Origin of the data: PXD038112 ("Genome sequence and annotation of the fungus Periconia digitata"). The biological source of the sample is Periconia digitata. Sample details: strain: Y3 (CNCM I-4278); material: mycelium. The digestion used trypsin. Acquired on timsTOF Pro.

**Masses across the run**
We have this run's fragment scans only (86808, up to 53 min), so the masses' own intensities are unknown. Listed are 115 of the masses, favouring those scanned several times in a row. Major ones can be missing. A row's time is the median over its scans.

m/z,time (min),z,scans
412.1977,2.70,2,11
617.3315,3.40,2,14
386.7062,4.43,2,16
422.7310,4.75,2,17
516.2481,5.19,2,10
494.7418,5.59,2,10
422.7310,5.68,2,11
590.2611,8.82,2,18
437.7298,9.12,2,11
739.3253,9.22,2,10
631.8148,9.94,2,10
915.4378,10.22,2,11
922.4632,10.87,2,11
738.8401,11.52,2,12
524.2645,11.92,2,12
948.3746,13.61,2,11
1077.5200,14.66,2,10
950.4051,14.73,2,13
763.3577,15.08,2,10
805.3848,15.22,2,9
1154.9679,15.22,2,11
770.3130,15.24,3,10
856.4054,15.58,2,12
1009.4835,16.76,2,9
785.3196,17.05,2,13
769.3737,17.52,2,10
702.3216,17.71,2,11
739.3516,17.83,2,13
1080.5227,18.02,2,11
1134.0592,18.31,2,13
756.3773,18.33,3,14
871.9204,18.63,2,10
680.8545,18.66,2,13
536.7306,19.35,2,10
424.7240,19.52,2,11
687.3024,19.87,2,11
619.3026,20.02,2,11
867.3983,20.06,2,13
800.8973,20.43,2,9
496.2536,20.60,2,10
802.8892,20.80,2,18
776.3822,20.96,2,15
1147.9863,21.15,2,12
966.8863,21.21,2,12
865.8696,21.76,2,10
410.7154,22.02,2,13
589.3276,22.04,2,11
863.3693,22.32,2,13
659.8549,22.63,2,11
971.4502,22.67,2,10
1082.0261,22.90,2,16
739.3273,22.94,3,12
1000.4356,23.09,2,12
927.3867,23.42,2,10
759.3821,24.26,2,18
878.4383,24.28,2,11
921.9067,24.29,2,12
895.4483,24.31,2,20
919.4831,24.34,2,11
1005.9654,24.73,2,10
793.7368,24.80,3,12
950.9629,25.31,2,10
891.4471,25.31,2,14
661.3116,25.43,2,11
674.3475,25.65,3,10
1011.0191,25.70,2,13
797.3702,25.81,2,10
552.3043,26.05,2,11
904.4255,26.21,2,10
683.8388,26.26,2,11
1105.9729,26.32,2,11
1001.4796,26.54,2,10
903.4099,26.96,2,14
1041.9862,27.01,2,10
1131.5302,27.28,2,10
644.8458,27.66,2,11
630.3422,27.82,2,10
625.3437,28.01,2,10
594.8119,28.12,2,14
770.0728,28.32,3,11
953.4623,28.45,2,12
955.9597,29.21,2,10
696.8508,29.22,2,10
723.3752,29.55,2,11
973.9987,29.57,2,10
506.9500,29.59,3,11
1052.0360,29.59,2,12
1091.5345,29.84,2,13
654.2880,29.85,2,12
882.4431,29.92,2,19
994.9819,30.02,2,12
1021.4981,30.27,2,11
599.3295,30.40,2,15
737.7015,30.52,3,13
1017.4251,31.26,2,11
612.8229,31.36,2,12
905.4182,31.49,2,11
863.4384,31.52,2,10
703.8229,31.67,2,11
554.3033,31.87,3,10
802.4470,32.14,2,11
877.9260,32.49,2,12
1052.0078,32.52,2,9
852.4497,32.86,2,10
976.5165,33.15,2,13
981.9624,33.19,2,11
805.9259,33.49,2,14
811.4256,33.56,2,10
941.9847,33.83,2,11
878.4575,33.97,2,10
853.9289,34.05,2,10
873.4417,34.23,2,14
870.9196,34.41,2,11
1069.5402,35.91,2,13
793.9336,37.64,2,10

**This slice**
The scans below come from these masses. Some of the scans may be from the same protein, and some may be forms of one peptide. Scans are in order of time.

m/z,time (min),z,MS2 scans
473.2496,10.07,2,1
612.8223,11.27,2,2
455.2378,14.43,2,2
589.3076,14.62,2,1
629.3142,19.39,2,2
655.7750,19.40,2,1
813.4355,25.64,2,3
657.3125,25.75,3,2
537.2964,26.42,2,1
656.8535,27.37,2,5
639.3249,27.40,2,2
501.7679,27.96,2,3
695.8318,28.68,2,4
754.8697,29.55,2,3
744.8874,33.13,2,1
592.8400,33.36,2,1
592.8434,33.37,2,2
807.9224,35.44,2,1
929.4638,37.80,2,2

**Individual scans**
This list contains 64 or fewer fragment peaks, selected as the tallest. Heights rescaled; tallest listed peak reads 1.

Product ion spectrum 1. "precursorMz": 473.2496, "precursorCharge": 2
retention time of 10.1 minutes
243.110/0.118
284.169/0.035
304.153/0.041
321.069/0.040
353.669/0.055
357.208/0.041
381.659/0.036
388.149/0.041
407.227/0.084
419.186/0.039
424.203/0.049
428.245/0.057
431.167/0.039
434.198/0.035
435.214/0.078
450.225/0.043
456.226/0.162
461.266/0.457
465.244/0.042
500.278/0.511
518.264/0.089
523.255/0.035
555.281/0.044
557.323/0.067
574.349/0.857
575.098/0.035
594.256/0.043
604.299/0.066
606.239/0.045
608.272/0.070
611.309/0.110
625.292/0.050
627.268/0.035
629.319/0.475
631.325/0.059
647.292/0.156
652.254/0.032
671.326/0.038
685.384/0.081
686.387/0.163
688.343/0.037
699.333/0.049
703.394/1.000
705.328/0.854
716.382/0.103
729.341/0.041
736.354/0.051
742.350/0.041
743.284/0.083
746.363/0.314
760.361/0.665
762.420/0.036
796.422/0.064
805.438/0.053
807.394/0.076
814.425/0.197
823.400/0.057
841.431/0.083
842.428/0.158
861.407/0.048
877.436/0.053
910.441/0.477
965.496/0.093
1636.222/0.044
Peptide call: NQEISNLK
Estimated confidence: strong
Other contenders: nothing close
Marked peaks: b2 243.110; y3-NH3 357.208; y7-H2O++ 407.227; y4 461.266; y5-NH3 557.323; y5 574.349; y6-H2O 685.384; y6 703.394; y7-NH3 814.425

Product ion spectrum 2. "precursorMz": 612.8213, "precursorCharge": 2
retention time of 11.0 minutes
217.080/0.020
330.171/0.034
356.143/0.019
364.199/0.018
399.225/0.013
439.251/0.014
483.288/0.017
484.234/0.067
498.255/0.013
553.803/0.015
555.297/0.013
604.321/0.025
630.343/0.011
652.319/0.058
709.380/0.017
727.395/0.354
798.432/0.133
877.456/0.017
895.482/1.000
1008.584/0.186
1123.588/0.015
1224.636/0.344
Peptide call: TDLPAPEEKPK
Estimated confidence: very strong
Other contenders: nothing close
Marked peaks: b2 217.080; b3 330.171; internal PEE 356.143; y6++ 364.199; y8-H2O++ 439.251; y4-H2O 483.288; b5 498.255; prec-NH3++ 604.321; y5 630.343; y6-H2O 709.380; y6 727.395; y7 798.432; y8 895.482; y9 1008.584; y10 1123.588; prec 1224.636

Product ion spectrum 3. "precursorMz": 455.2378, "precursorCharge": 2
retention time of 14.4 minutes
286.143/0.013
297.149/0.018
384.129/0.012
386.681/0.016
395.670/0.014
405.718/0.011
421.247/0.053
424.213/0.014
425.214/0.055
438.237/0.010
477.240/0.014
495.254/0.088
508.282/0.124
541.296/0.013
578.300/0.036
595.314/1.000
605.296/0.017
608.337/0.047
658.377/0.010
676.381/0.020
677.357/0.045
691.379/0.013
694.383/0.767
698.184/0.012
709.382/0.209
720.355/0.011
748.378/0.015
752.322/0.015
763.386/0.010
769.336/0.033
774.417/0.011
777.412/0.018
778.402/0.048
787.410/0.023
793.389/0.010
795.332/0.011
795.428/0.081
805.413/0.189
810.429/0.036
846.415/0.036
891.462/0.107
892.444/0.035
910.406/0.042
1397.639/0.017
Peptide call: NTVSSFVR
Estimated confidence: very strong
Other contenders: nothing close
Marked peaks: y4 508.282; y5-NH3 578.300; y5 595.314; y6-H2O 676.381; y6-NH3 677.357; y6 694.383; y7-H2O 777.412; y7-NH3 778.402; y7 795.428

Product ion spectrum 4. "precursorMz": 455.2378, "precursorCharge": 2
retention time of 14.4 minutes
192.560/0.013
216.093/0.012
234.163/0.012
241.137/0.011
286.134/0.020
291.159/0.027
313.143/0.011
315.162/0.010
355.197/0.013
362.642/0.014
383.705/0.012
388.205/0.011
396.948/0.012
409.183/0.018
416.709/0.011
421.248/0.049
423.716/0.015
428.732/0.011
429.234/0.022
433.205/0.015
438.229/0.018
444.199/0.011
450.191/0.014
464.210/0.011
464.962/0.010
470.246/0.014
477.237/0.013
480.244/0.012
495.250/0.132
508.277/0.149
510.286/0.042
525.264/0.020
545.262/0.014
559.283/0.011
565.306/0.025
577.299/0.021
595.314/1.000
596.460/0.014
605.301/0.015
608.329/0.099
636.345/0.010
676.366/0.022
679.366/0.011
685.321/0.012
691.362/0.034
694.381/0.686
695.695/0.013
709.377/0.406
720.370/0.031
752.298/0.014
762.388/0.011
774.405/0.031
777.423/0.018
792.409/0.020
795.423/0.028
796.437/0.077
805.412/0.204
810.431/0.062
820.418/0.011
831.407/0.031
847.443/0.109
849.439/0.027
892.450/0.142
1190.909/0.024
Same precursor as scan 3 and at about the same time. Recurring here: that scan's y4, y5, y6 and y7.
Peptide call: NTVSSFVR
Estimated confidence: strong
Other contenders: nothing close
Marked peaks: b2 216.093; b3 315.162; y3 421.248; y4 508.277; y5-H2O 577.299; y5 595.314; y6-H2O 676.366; y6 694.381; y7-H2O 777.423; y7 795.423

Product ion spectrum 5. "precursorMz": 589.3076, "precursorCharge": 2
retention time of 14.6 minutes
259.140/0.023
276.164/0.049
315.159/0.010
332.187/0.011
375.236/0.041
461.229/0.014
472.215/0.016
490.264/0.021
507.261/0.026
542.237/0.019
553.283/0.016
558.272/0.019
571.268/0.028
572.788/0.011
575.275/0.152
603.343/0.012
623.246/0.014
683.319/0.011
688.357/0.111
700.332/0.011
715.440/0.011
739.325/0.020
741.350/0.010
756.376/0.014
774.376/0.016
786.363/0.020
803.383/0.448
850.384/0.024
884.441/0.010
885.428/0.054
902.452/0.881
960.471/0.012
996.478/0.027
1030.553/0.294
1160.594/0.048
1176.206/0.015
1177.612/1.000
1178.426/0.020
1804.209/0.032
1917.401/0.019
Peptide call: FKVDINENAK
Estimated confidence: very strong
Other contenders: nothing close
Marked peaks: b2-NH3 259.140; b2 276.164; y3-NH3 315.159; y3 332.187; b3 375.236; y4 461.229; b4 490.264; y5 575.275; b5 603.343; y6 688.357; y7-NH3 786.363; y7 803.383; y8-H2O 884.441; y8-NH3 885.428; y8 902.452; b8 960.471; y9 1030.553; prec 1177.612

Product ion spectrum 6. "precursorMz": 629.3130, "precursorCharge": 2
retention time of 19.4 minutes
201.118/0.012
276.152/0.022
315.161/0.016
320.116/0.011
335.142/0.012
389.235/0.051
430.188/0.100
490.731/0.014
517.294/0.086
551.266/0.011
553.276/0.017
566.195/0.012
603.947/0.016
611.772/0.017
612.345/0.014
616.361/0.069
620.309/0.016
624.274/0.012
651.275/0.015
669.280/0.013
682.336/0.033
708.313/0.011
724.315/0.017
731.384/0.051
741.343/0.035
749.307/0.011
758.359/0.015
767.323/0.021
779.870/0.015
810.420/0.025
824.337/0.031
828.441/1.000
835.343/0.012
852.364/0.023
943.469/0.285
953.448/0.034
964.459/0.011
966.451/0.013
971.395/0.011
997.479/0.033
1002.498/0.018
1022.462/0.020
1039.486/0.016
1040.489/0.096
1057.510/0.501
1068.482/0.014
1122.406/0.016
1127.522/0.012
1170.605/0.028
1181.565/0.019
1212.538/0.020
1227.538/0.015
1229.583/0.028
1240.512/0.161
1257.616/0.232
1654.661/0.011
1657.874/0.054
Peptide call: SLNDPDVQLEK
Estimated confidence: very strong
Other contenders: nothing close
Marked peaks: b2 201.118; y2 276.152; b3 315.161; y3 389.235; b4 430.188; y4 517.294; y5 616.361; prec-H2O++ 620.309; internal PDVQLE 682.336; b7-NH3 724.315; y6 731.384; b7 741.343; y7-H2O 810.420; y7 828.441; b8-NH3 852.364; y8 943.469; b9-H2O 964.459; y9-H2O 1039.486; y9-NH3 1040.489; y9 1057.510; y10 1170.605; prec 1257.616

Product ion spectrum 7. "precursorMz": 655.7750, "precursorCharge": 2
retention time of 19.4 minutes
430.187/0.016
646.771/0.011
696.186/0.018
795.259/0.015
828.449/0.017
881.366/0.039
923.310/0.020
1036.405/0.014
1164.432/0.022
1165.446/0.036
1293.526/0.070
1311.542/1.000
Peptide call: unassigned

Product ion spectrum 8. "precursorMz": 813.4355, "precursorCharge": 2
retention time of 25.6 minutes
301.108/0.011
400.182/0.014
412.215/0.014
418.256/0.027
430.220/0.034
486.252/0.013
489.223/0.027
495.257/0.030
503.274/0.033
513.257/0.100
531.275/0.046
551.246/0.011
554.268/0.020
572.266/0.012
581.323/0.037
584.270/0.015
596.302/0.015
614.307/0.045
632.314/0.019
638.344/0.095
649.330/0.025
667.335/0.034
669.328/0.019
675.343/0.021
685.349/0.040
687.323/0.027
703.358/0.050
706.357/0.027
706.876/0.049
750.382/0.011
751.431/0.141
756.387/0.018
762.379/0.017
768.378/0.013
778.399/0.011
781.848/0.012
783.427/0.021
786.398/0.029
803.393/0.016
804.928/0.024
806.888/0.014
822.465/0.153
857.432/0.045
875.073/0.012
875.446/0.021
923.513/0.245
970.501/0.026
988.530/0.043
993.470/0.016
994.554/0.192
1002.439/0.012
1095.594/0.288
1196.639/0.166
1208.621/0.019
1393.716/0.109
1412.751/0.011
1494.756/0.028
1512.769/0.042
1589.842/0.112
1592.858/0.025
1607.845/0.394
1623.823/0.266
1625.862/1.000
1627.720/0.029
Peptide call: LTNTTTATALGYGITK
Estimated confidence: very strong
Other contenders: nothing close
Marked peaks: b4-H2O 412.215; y4 418.256; b4 430.220; b5-H2O 513.257; b5 531.275; y5 581.323; b6-H2O 614.307; b6 632.314; y6 638.344; b7-H2O 685.349; b7 703.358; y14++ 706.357; y7 751.431; b8-H2O 786.398; prec-NH3++ 804.928; y8 822.465; b9-H2O 857.432; b9 875.446; y9 923.513; b10-H2O 970.501; b10 988.530; y10 994.554; y11 1095.594; y12 1196.639; b12 1208.621; y14-H2O 1393.716; y15-H2O 1494.756; y15 1512.769; prec 1625.862

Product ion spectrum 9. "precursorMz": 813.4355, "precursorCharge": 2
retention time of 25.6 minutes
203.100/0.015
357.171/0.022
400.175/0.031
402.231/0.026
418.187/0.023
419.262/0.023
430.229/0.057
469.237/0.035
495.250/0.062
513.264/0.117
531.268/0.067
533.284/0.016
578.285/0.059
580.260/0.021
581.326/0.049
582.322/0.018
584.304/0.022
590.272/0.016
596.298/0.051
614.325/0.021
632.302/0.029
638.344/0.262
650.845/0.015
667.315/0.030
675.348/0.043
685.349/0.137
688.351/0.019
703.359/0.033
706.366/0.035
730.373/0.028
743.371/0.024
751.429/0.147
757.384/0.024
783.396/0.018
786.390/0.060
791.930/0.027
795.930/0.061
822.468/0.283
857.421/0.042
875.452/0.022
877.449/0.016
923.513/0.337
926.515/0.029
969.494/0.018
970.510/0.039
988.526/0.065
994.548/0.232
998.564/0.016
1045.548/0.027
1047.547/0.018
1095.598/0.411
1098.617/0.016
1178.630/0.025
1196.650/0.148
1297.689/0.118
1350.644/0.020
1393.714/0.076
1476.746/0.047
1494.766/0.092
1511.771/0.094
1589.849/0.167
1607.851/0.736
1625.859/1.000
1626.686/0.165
The same precursor as scan 8 and at about the same time. Shared peaks include scan 8's y6, y7, y8, y9, y10, y11, y12 and y14++.
Peptide call: LTNTTTATALGYGITK
Estimated confidence: very strong
Other contenders: nothing close
Marked peaks: internal TT 203.100; a4 402.231; b4 430.229; b5-H2O 513.264; b5 531.268; y5 581.326; y6 638.344; b7-H2O 685.349; b7 703.359; y14++ 706.366; y7 751.429; b8-H2O 786.390; y8 822.468; b9-H2O 857.421; b9 875.452; y9 923.513; b10-H2O 970.510; b10 988.526; y10 994.548; b11 1045.548; y11 1095.598; y12-H2O 1178.630; y12 1196.650; y13 1297.689; y14-H2O 1393.714; y15-H2O 1494.766; prec 1625.859

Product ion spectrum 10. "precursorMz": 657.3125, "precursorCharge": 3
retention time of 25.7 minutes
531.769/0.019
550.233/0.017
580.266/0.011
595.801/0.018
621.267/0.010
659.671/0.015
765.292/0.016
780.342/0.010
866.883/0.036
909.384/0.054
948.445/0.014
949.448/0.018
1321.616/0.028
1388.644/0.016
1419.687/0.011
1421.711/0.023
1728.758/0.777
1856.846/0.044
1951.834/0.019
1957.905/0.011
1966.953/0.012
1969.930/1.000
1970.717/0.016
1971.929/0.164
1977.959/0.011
Peptide call: LKPEDIDHIEMVGGC[+57.0215]TR
Estimated confidence: strong
Other contenders: nothing close
Marked peaks: y5 550.233; y10++ 580.266; b10++ 595.801; y7 780.342; y8 909.384; y15 1728.758; y16 1856.846; prec 1969.930

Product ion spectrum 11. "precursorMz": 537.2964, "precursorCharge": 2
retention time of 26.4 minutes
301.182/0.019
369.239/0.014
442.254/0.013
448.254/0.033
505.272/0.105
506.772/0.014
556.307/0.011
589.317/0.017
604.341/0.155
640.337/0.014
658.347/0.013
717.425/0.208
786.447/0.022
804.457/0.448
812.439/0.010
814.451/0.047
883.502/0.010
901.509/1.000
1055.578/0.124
Peptide call: ATPSLVGFGPK
Estimated confidence: very strong
Other contenders: nothing close
Marked peaks: y3 301.182; y9-H2O++ 442.254; y4 448.254; y5 505.272; y6 604.341; y7 717.425; y8-H2O 786.447; y8 804.457; y9-H2O 883.502; y9 901.509

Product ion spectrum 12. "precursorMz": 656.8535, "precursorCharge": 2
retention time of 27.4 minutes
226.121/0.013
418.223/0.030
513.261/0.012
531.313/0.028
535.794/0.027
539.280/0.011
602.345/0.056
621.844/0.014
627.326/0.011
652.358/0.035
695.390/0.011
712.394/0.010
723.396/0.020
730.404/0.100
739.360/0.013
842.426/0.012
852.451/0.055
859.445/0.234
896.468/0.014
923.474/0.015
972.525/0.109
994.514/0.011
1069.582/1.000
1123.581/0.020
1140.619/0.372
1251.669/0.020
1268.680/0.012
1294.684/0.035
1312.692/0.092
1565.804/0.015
Peptide call: ATAPIEQALAEAK
Estimated confidence: very strong
Other contenders: nothing close
Marked peaks: y4 418.223; y5 531.313; internal PIEQA 539.280; y6 602.345; internal PIEQAL 652.358; y7-H2O 712.394; y7 730.404; y8-NH3 842.426; y8 859.445; y9 972.525; y10 1069.582; y11-NH3 1123.581; y11 1140.619; prec 1312.692

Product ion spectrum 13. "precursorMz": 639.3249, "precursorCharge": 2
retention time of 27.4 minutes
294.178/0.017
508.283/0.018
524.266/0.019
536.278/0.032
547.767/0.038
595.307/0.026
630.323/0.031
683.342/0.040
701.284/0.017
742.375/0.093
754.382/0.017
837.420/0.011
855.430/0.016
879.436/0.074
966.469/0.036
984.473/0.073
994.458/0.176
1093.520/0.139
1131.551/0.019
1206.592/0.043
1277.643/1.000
Peptide call: ALVDHFATEFK
Estimated confidence: very strong
Other contenders: nothing close
Marked peaks: y2 294.178; a5 508.283; y4 524.266; b5 536.278; y5 595.307; prec-H2O++ 630.323; b6 683.342; y6 742.375; b7 754.382; b8-H2O 837.420; b8 855.430; y7 879.436; b9-H2O 966.469; b9 984.473; y8 994.458; y9 1093.520; b10 1131.551; y10 1206.592; prec 1277.643

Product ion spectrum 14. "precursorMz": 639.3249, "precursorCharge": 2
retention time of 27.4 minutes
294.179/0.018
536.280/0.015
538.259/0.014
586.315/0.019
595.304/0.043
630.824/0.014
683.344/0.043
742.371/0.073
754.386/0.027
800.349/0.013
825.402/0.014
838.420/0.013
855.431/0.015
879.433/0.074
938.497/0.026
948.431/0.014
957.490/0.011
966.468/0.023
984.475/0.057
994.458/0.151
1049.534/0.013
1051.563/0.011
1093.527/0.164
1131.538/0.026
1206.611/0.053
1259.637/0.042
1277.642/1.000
The same precursor as scan 13 and at about the same time. The peaks in common include scan 13's b10, y2, y5, y6, y7, y8, y9 and y10.
Peptide call: ALVDHFATEFK
Estimated confidence: very strong
Other contenders: nothing close
Marked peaks: y2 294.179; b5 536.280; y9-H2O++ 538.259; y5 595.304; b6 683.344; y6 742.371; b7 754.386; b8 855.431; y7 879.433; b9-H2O 966.468; b9 984.475; y8 994.458; y9 1093.527; b10 1131.538; y10 1206.611; prec 1277.642

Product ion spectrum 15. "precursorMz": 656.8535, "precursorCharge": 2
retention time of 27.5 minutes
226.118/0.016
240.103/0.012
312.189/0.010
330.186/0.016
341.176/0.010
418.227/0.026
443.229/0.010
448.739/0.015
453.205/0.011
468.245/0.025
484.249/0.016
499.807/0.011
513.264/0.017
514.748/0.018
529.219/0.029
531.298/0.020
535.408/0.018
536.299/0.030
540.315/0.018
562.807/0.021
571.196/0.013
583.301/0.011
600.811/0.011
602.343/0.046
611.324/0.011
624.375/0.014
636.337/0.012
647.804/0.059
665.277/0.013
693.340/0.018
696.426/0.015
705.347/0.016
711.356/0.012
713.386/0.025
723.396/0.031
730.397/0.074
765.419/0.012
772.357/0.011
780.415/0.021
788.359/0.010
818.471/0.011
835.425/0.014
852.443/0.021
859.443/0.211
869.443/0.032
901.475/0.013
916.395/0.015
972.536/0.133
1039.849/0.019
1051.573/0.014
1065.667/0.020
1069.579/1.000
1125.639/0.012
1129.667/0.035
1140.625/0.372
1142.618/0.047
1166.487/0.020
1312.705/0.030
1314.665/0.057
Same precursor as scan 12 and at about the same time. Recurring here: scan 12's y4, y6, y7, y8, y9, y10 and y11.
Peptide call: ATAPIEQALAEAK
Estimated confidence: very strong
Other contenders: nothing close
Marked peaks: b3-H2O 226.118; b4 341.176; y4 418.227; y5 531.298; b6 583.301; y6 602.343; b7-H2O 693.340; b7 711.356; y7-NH3 713.386; y7 730.397; y8 859.443; y9 972.536; y10-H2O 1051.573; y10 1069.579; y11 1140.625

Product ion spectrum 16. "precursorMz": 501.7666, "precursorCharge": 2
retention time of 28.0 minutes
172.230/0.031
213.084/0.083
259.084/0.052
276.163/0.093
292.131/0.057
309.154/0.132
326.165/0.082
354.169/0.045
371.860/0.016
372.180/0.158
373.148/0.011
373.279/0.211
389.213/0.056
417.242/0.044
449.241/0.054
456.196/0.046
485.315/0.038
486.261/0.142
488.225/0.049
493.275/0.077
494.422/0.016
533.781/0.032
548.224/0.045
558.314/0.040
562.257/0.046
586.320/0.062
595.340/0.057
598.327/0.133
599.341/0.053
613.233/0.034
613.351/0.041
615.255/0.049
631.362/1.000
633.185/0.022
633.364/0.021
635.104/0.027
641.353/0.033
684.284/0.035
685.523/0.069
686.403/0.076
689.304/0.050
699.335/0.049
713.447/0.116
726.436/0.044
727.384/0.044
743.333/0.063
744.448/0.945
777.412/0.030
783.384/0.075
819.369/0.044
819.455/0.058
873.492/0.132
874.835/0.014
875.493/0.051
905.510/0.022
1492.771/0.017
Peptide call: EELEELIK
Estimated confidence: very strong
Other contenders: nothing close
Marked peaks: b3-H2O 354.169; b3 372.180; y3 373.279; y5-H2O 613.351; y5 631.362; y6-H2O 726.436; b6 743.333; y6 744.448; y7 873.492

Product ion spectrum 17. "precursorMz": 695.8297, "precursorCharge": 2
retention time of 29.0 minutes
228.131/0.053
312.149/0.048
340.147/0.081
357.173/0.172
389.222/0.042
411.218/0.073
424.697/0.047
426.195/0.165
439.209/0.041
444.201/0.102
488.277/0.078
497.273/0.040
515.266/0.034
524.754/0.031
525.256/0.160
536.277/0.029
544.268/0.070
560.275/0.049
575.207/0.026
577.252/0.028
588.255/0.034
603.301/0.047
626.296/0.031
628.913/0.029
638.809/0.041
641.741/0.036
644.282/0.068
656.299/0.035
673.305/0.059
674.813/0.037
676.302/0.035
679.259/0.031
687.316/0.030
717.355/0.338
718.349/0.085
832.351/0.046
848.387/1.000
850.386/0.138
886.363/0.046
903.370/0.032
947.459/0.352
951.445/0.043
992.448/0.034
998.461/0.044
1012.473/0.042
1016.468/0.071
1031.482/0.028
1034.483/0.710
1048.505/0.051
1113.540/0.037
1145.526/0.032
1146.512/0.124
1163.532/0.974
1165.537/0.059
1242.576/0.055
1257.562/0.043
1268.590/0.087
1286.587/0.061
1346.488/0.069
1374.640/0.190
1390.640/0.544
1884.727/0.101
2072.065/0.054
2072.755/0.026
Peptide call: NIESVMNDVDVR
Estimated confidence: very strong
Other contenders: nothing close
Marked peaks: b2 228.131; b3-NH3 340.147; b3 357.173; y3 389.222; y7++ 424.697; b4-H2O 426.195; b4 444.201; y4 488.277; b5-H2O 525.256; y5 603.301; y11++ 638.809; b6-H2O 656.299; prec-NH3++ 687.316; y6 717.355; y7 848.387; b8-NH3 886.363; b8 903.370; y8 947.459; y9-H2O 1016.468; y9 1034.483; y10-H2O 1145.526; y10-NH3 1146.512; y10 1163.532

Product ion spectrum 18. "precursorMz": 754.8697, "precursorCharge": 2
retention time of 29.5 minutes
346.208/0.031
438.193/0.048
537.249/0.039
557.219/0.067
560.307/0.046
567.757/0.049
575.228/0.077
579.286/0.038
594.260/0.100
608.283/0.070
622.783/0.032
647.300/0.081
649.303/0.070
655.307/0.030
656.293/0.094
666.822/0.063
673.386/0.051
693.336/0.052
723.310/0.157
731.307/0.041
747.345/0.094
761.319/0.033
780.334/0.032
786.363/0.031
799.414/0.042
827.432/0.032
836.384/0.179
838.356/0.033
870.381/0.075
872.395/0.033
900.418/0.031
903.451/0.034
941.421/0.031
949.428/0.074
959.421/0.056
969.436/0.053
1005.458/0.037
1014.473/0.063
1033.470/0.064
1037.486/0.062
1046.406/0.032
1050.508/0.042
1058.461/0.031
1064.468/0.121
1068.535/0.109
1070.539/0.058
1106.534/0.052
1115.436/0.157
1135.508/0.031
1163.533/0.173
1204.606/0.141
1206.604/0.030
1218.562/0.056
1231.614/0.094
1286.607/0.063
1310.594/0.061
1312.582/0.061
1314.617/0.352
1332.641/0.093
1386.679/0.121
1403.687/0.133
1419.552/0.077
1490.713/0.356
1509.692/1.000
Peptide call: VVFVDIGHSNYTAS
Estimated confidence: very strong
Other contenders: nothing close
Marked peaks: b3 346.208; b5 560.307; y12-NH3++ 647.300; b12++ 666.822; b6 673.386; b13-H2O++ 693.336; y7-H2O 761.319; y9 949.428; b10-H2O 1050.508; y10 1064.468; b10 1068.535; y11 1163.533; b11 1231.614; y12 1310.594; b12-H2O 1314.617; b12 1332.641; b13-NH3 1386.679; b13 1403.687

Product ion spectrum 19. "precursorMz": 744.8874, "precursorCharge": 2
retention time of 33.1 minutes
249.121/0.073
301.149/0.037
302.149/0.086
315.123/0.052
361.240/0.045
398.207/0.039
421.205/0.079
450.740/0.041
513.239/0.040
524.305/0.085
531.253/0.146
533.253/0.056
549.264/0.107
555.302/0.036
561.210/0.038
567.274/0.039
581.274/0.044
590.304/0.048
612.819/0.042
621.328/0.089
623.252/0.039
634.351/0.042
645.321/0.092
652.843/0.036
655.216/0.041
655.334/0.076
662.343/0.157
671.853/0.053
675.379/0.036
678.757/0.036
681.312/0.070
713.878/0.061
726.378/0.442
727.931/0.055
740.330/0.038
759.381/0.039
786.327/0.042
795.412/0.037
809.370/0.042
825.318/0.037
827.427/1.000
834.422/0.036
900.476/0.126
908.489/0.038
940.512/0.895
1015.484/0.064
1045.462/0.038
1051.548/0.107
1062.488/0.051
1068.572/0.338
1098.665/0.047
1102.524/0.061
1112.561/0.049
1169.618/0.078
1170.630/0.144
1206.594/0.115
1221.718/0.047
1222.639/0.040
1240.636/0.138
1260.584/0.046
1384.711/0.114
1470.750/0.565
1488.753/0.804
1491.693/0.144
Peptide call: FTATQITAMYLTK
Estimated confidence: very strong
Other contenders: nothing close
Marked peaks: b2 249.121; internal ATQ 301.149; b3-H2O 302.149; y3 361.240; b4 421.205; y4 524.305; b5-H2O 531.253; b5 549.264; a6 634.351; b6-NH3 645.321; y5 655.334; b6 662.343; y6 726.378; y7 827.427; b8 834.422; y8 940.512; y9-NH3 1051.548; y9 1068.572; y10 1169.618; y11-H2O 1222.639; y11 1240.636

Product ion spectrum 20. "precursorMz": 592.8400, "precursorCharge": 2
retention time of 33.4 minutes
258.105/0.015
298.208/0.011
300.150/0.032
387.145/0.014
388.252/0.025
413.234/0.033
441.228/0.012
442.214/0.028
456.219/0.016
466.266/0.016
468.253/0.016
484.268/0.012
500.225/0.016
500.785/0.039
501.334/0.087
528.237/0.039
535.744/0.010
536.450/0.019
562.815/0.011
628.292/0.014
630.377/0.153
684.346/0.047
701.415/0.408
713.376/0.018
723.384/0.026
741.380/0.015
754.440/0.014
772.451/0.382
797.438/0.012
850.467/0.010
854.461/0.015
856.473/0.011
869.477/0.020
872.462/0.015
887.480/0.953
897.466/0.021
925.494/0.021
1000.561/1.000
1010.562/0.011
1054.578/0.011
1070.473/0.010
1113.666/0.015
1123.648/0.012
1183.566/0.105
Peptide call: AILDAAEIAGLK
Estimated confidence: very strong
Other contenders: nothing close
Marked peaks: internal DAA 258.105; b3 298.208; y4 388.252; b4 413.234; b5-H2O 466.266; b5 484.268; y10++ 500.785; y5 501.334; y6 630.377; b7 684.346; y7 701.415; y8-H2O 754.440; y8 772.451; b8 797.438; b9-H2O 850.467; y9-H2O 869.477; y9 887.480; b10 925.494; y10 1000.561; y11 1113.666

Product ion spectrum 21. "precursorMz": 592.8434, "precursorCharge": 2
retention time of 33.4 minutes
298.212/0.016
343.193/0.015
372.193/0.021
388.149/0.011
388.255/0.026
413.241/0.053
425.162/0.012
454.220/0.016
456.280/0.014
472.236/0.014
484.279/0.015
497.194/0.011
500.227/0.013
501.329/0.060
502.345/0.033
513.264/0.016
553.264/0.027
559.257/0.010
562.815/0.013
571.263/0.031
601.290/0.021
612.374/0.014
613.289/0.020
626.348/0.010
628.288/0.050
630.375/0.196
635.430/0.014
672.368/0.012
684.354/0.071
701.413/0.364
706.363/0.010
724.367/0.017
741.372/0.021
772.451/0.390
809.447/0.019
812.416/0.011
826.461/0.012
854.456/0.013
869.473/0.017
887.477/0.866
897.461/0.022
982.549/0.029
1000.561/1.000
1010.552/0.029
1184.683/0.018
The same precursor as scan 20 and at about the same time. Recurring here: that scan's b5, b7, y4, y6, y7, y8, y9 and y10.
Peptide call: AILDAAEIAGLK
Estimated confidence: very strong
Other contenders: nothing close
Marked peaks: b3 298.212; y4 388.255; b4 413.241; a5 456.280; b5 484.279; y6-H2O 612.374; y6 630.375; b7 684.354; y7 701.413; y8 772.451; y9-H2O 869.473; y9 887.477; y10-H2O 982.549; y10 1000.561; prec 1184.683

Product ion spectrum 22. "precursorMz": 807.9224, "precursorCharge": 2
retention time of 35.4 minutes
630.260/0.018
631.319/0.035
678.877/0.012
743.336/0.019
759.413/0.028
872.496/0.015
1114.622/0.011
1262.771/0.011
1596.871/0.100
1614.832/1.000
Peptide call: EELEELIKPMLDR
Estimated confidence: strong
Other contenders: nothing close
Marked peaks: b5 630.260; y5 631.319; y11++ 678.877; b6 743.336; y6 759.413; y7 872.496; y9 1114.622; prec 1614.832

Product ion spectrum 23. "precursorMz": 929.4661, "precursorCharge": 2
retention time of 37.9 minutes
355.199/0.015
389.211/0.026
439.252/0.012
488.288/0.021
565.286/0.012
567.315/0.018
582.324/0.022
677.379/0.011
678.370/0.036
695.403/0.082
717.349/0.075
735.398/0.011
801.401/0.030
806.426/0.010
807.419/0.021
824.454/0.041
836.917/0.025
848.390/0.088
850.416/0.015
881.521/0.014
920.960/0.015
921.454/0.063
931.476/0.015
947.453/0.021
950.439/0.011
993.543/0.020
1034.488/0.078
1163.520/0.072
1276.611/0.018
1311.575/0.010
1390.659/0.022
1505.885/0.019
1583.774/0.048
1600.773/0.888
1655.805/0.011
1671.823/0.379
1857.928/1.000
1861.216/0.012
Against scan 17, this peptide measures about 467.27 Da heavier. Recurring here: that scan's y4, y6, y7, y8, y9 and y10. Moved by the same mass: that scan's b2 to 695.403 (b7 here), b3 to 824.454 (b8 here).
Peptide call: SVAPLNIESVMNDVDVR
Estimated confidence: very strong
Other contenders: nothing close
Marked peaks: b4 355.199; y3 389.211; y4 488.288; b6-NH3 565.286; internal PLNIE 567.315; b6 582.324; b7-NH3 678.370; b7 695.403; y6 717.349; b8-H2O 806.426; b8-NH3 807.419; b8 824.454; y7 848.390; prec-NH3++ 920.960; y8 947.453; y9 1034.488; y10 1163.520; y11 1276.611; y12 1390.659; y14-NH3 1583.774; y14 1600.773; y15 1671.823; prec 1857.928

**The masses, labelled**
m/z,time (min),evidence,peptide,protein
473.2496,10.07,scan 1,NQEISNLK,Heat shock protein Hsp88 (A0A9W4U1M1)
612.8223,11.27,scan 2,TDLPAPEEKPK,Heat shock protein Hsp88 (A0A9W4U1M1)
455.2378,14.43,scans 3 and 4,NTVSSFVR,Heat shock protein Hsp88 (A0A9W4U1M1)
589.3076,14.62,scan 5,FKVDINENAK,Heat shock protein Hsp88 (A0A9W4U1M1)
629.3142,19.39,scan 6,SLNDPDVQLEK,Heat shock protein Hsp88 (A0A9W4U1M1)
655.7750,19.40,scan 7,unknown,-
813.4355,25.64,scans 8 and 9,LTNTTTATALGYGITK,Heat shock protein Hsp88 (A0A9W4U1M1)
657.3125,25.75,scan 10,LKPEDIDHIEMVGGC[+57.0215]TR,Heat shock protein Hsp88 (A0A9W4U1M1)
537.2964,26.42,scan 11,ATPSLVGFGPK,Heat shock protein Hsp88 (A0A9W4U1M1)
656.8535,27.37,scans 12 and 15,ATAPIEQALAEAK,Heat shock protein Hsp88 (A0A9W4U1M1)
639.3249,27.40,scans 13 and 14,ALVDHFATEFK,Heat shock protein Hsp88 (A0A9W4U1M1)
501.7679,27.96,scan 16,EELEELIK,Heat shock protein Hsp88 (A0A9W4U1M1)
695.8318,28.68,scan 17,NIESVMNDVDVR,Heat shock protein Hsp88 (A0A9W4U1M1)
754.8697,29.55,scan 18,VVFVDIGHSNYTAS,Heat shock protein Hsp88 (A0A9W4U1M1)
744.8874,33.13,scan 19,FTATQITAMYLTK,Heat shock protein Hsp88 (A0A9W4U1M1)
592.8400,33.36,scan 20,AILDAAEIAGLK,Heat shock protein Hsp88 (A0A9W4U1M1)
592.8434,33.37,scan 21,AILDAAEIAGLK,Heat shock protein Hsp88 (A0A9W4U1M1)
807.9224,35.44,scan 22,EELEELIKPMLDR,Heat shock protein Hsp88 (A0A9W4U1M1)
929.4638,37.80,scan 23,SVAPLNIESVMNDVDVR,Heat shock protein Hsp88 (A0A9W4U1M1)

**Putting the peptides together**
- Scans 1, 2, 3, 4, 5, 6, 8, 9, 10, 11, 12, 13, 14, 15, 16, 17, 18, 19, 20, 21, 22 and 23: 17 peptides of Heat shock protein Hsp88 (PDIGIT_LOCUS334, A0A9W4U1M1). These scans cover residues 34-44, 54-69, 74-84, 111-123, 154-165, 169-195, 197-210, 238-248, 251-260, 280-296 and 302-344 of its 716 residues.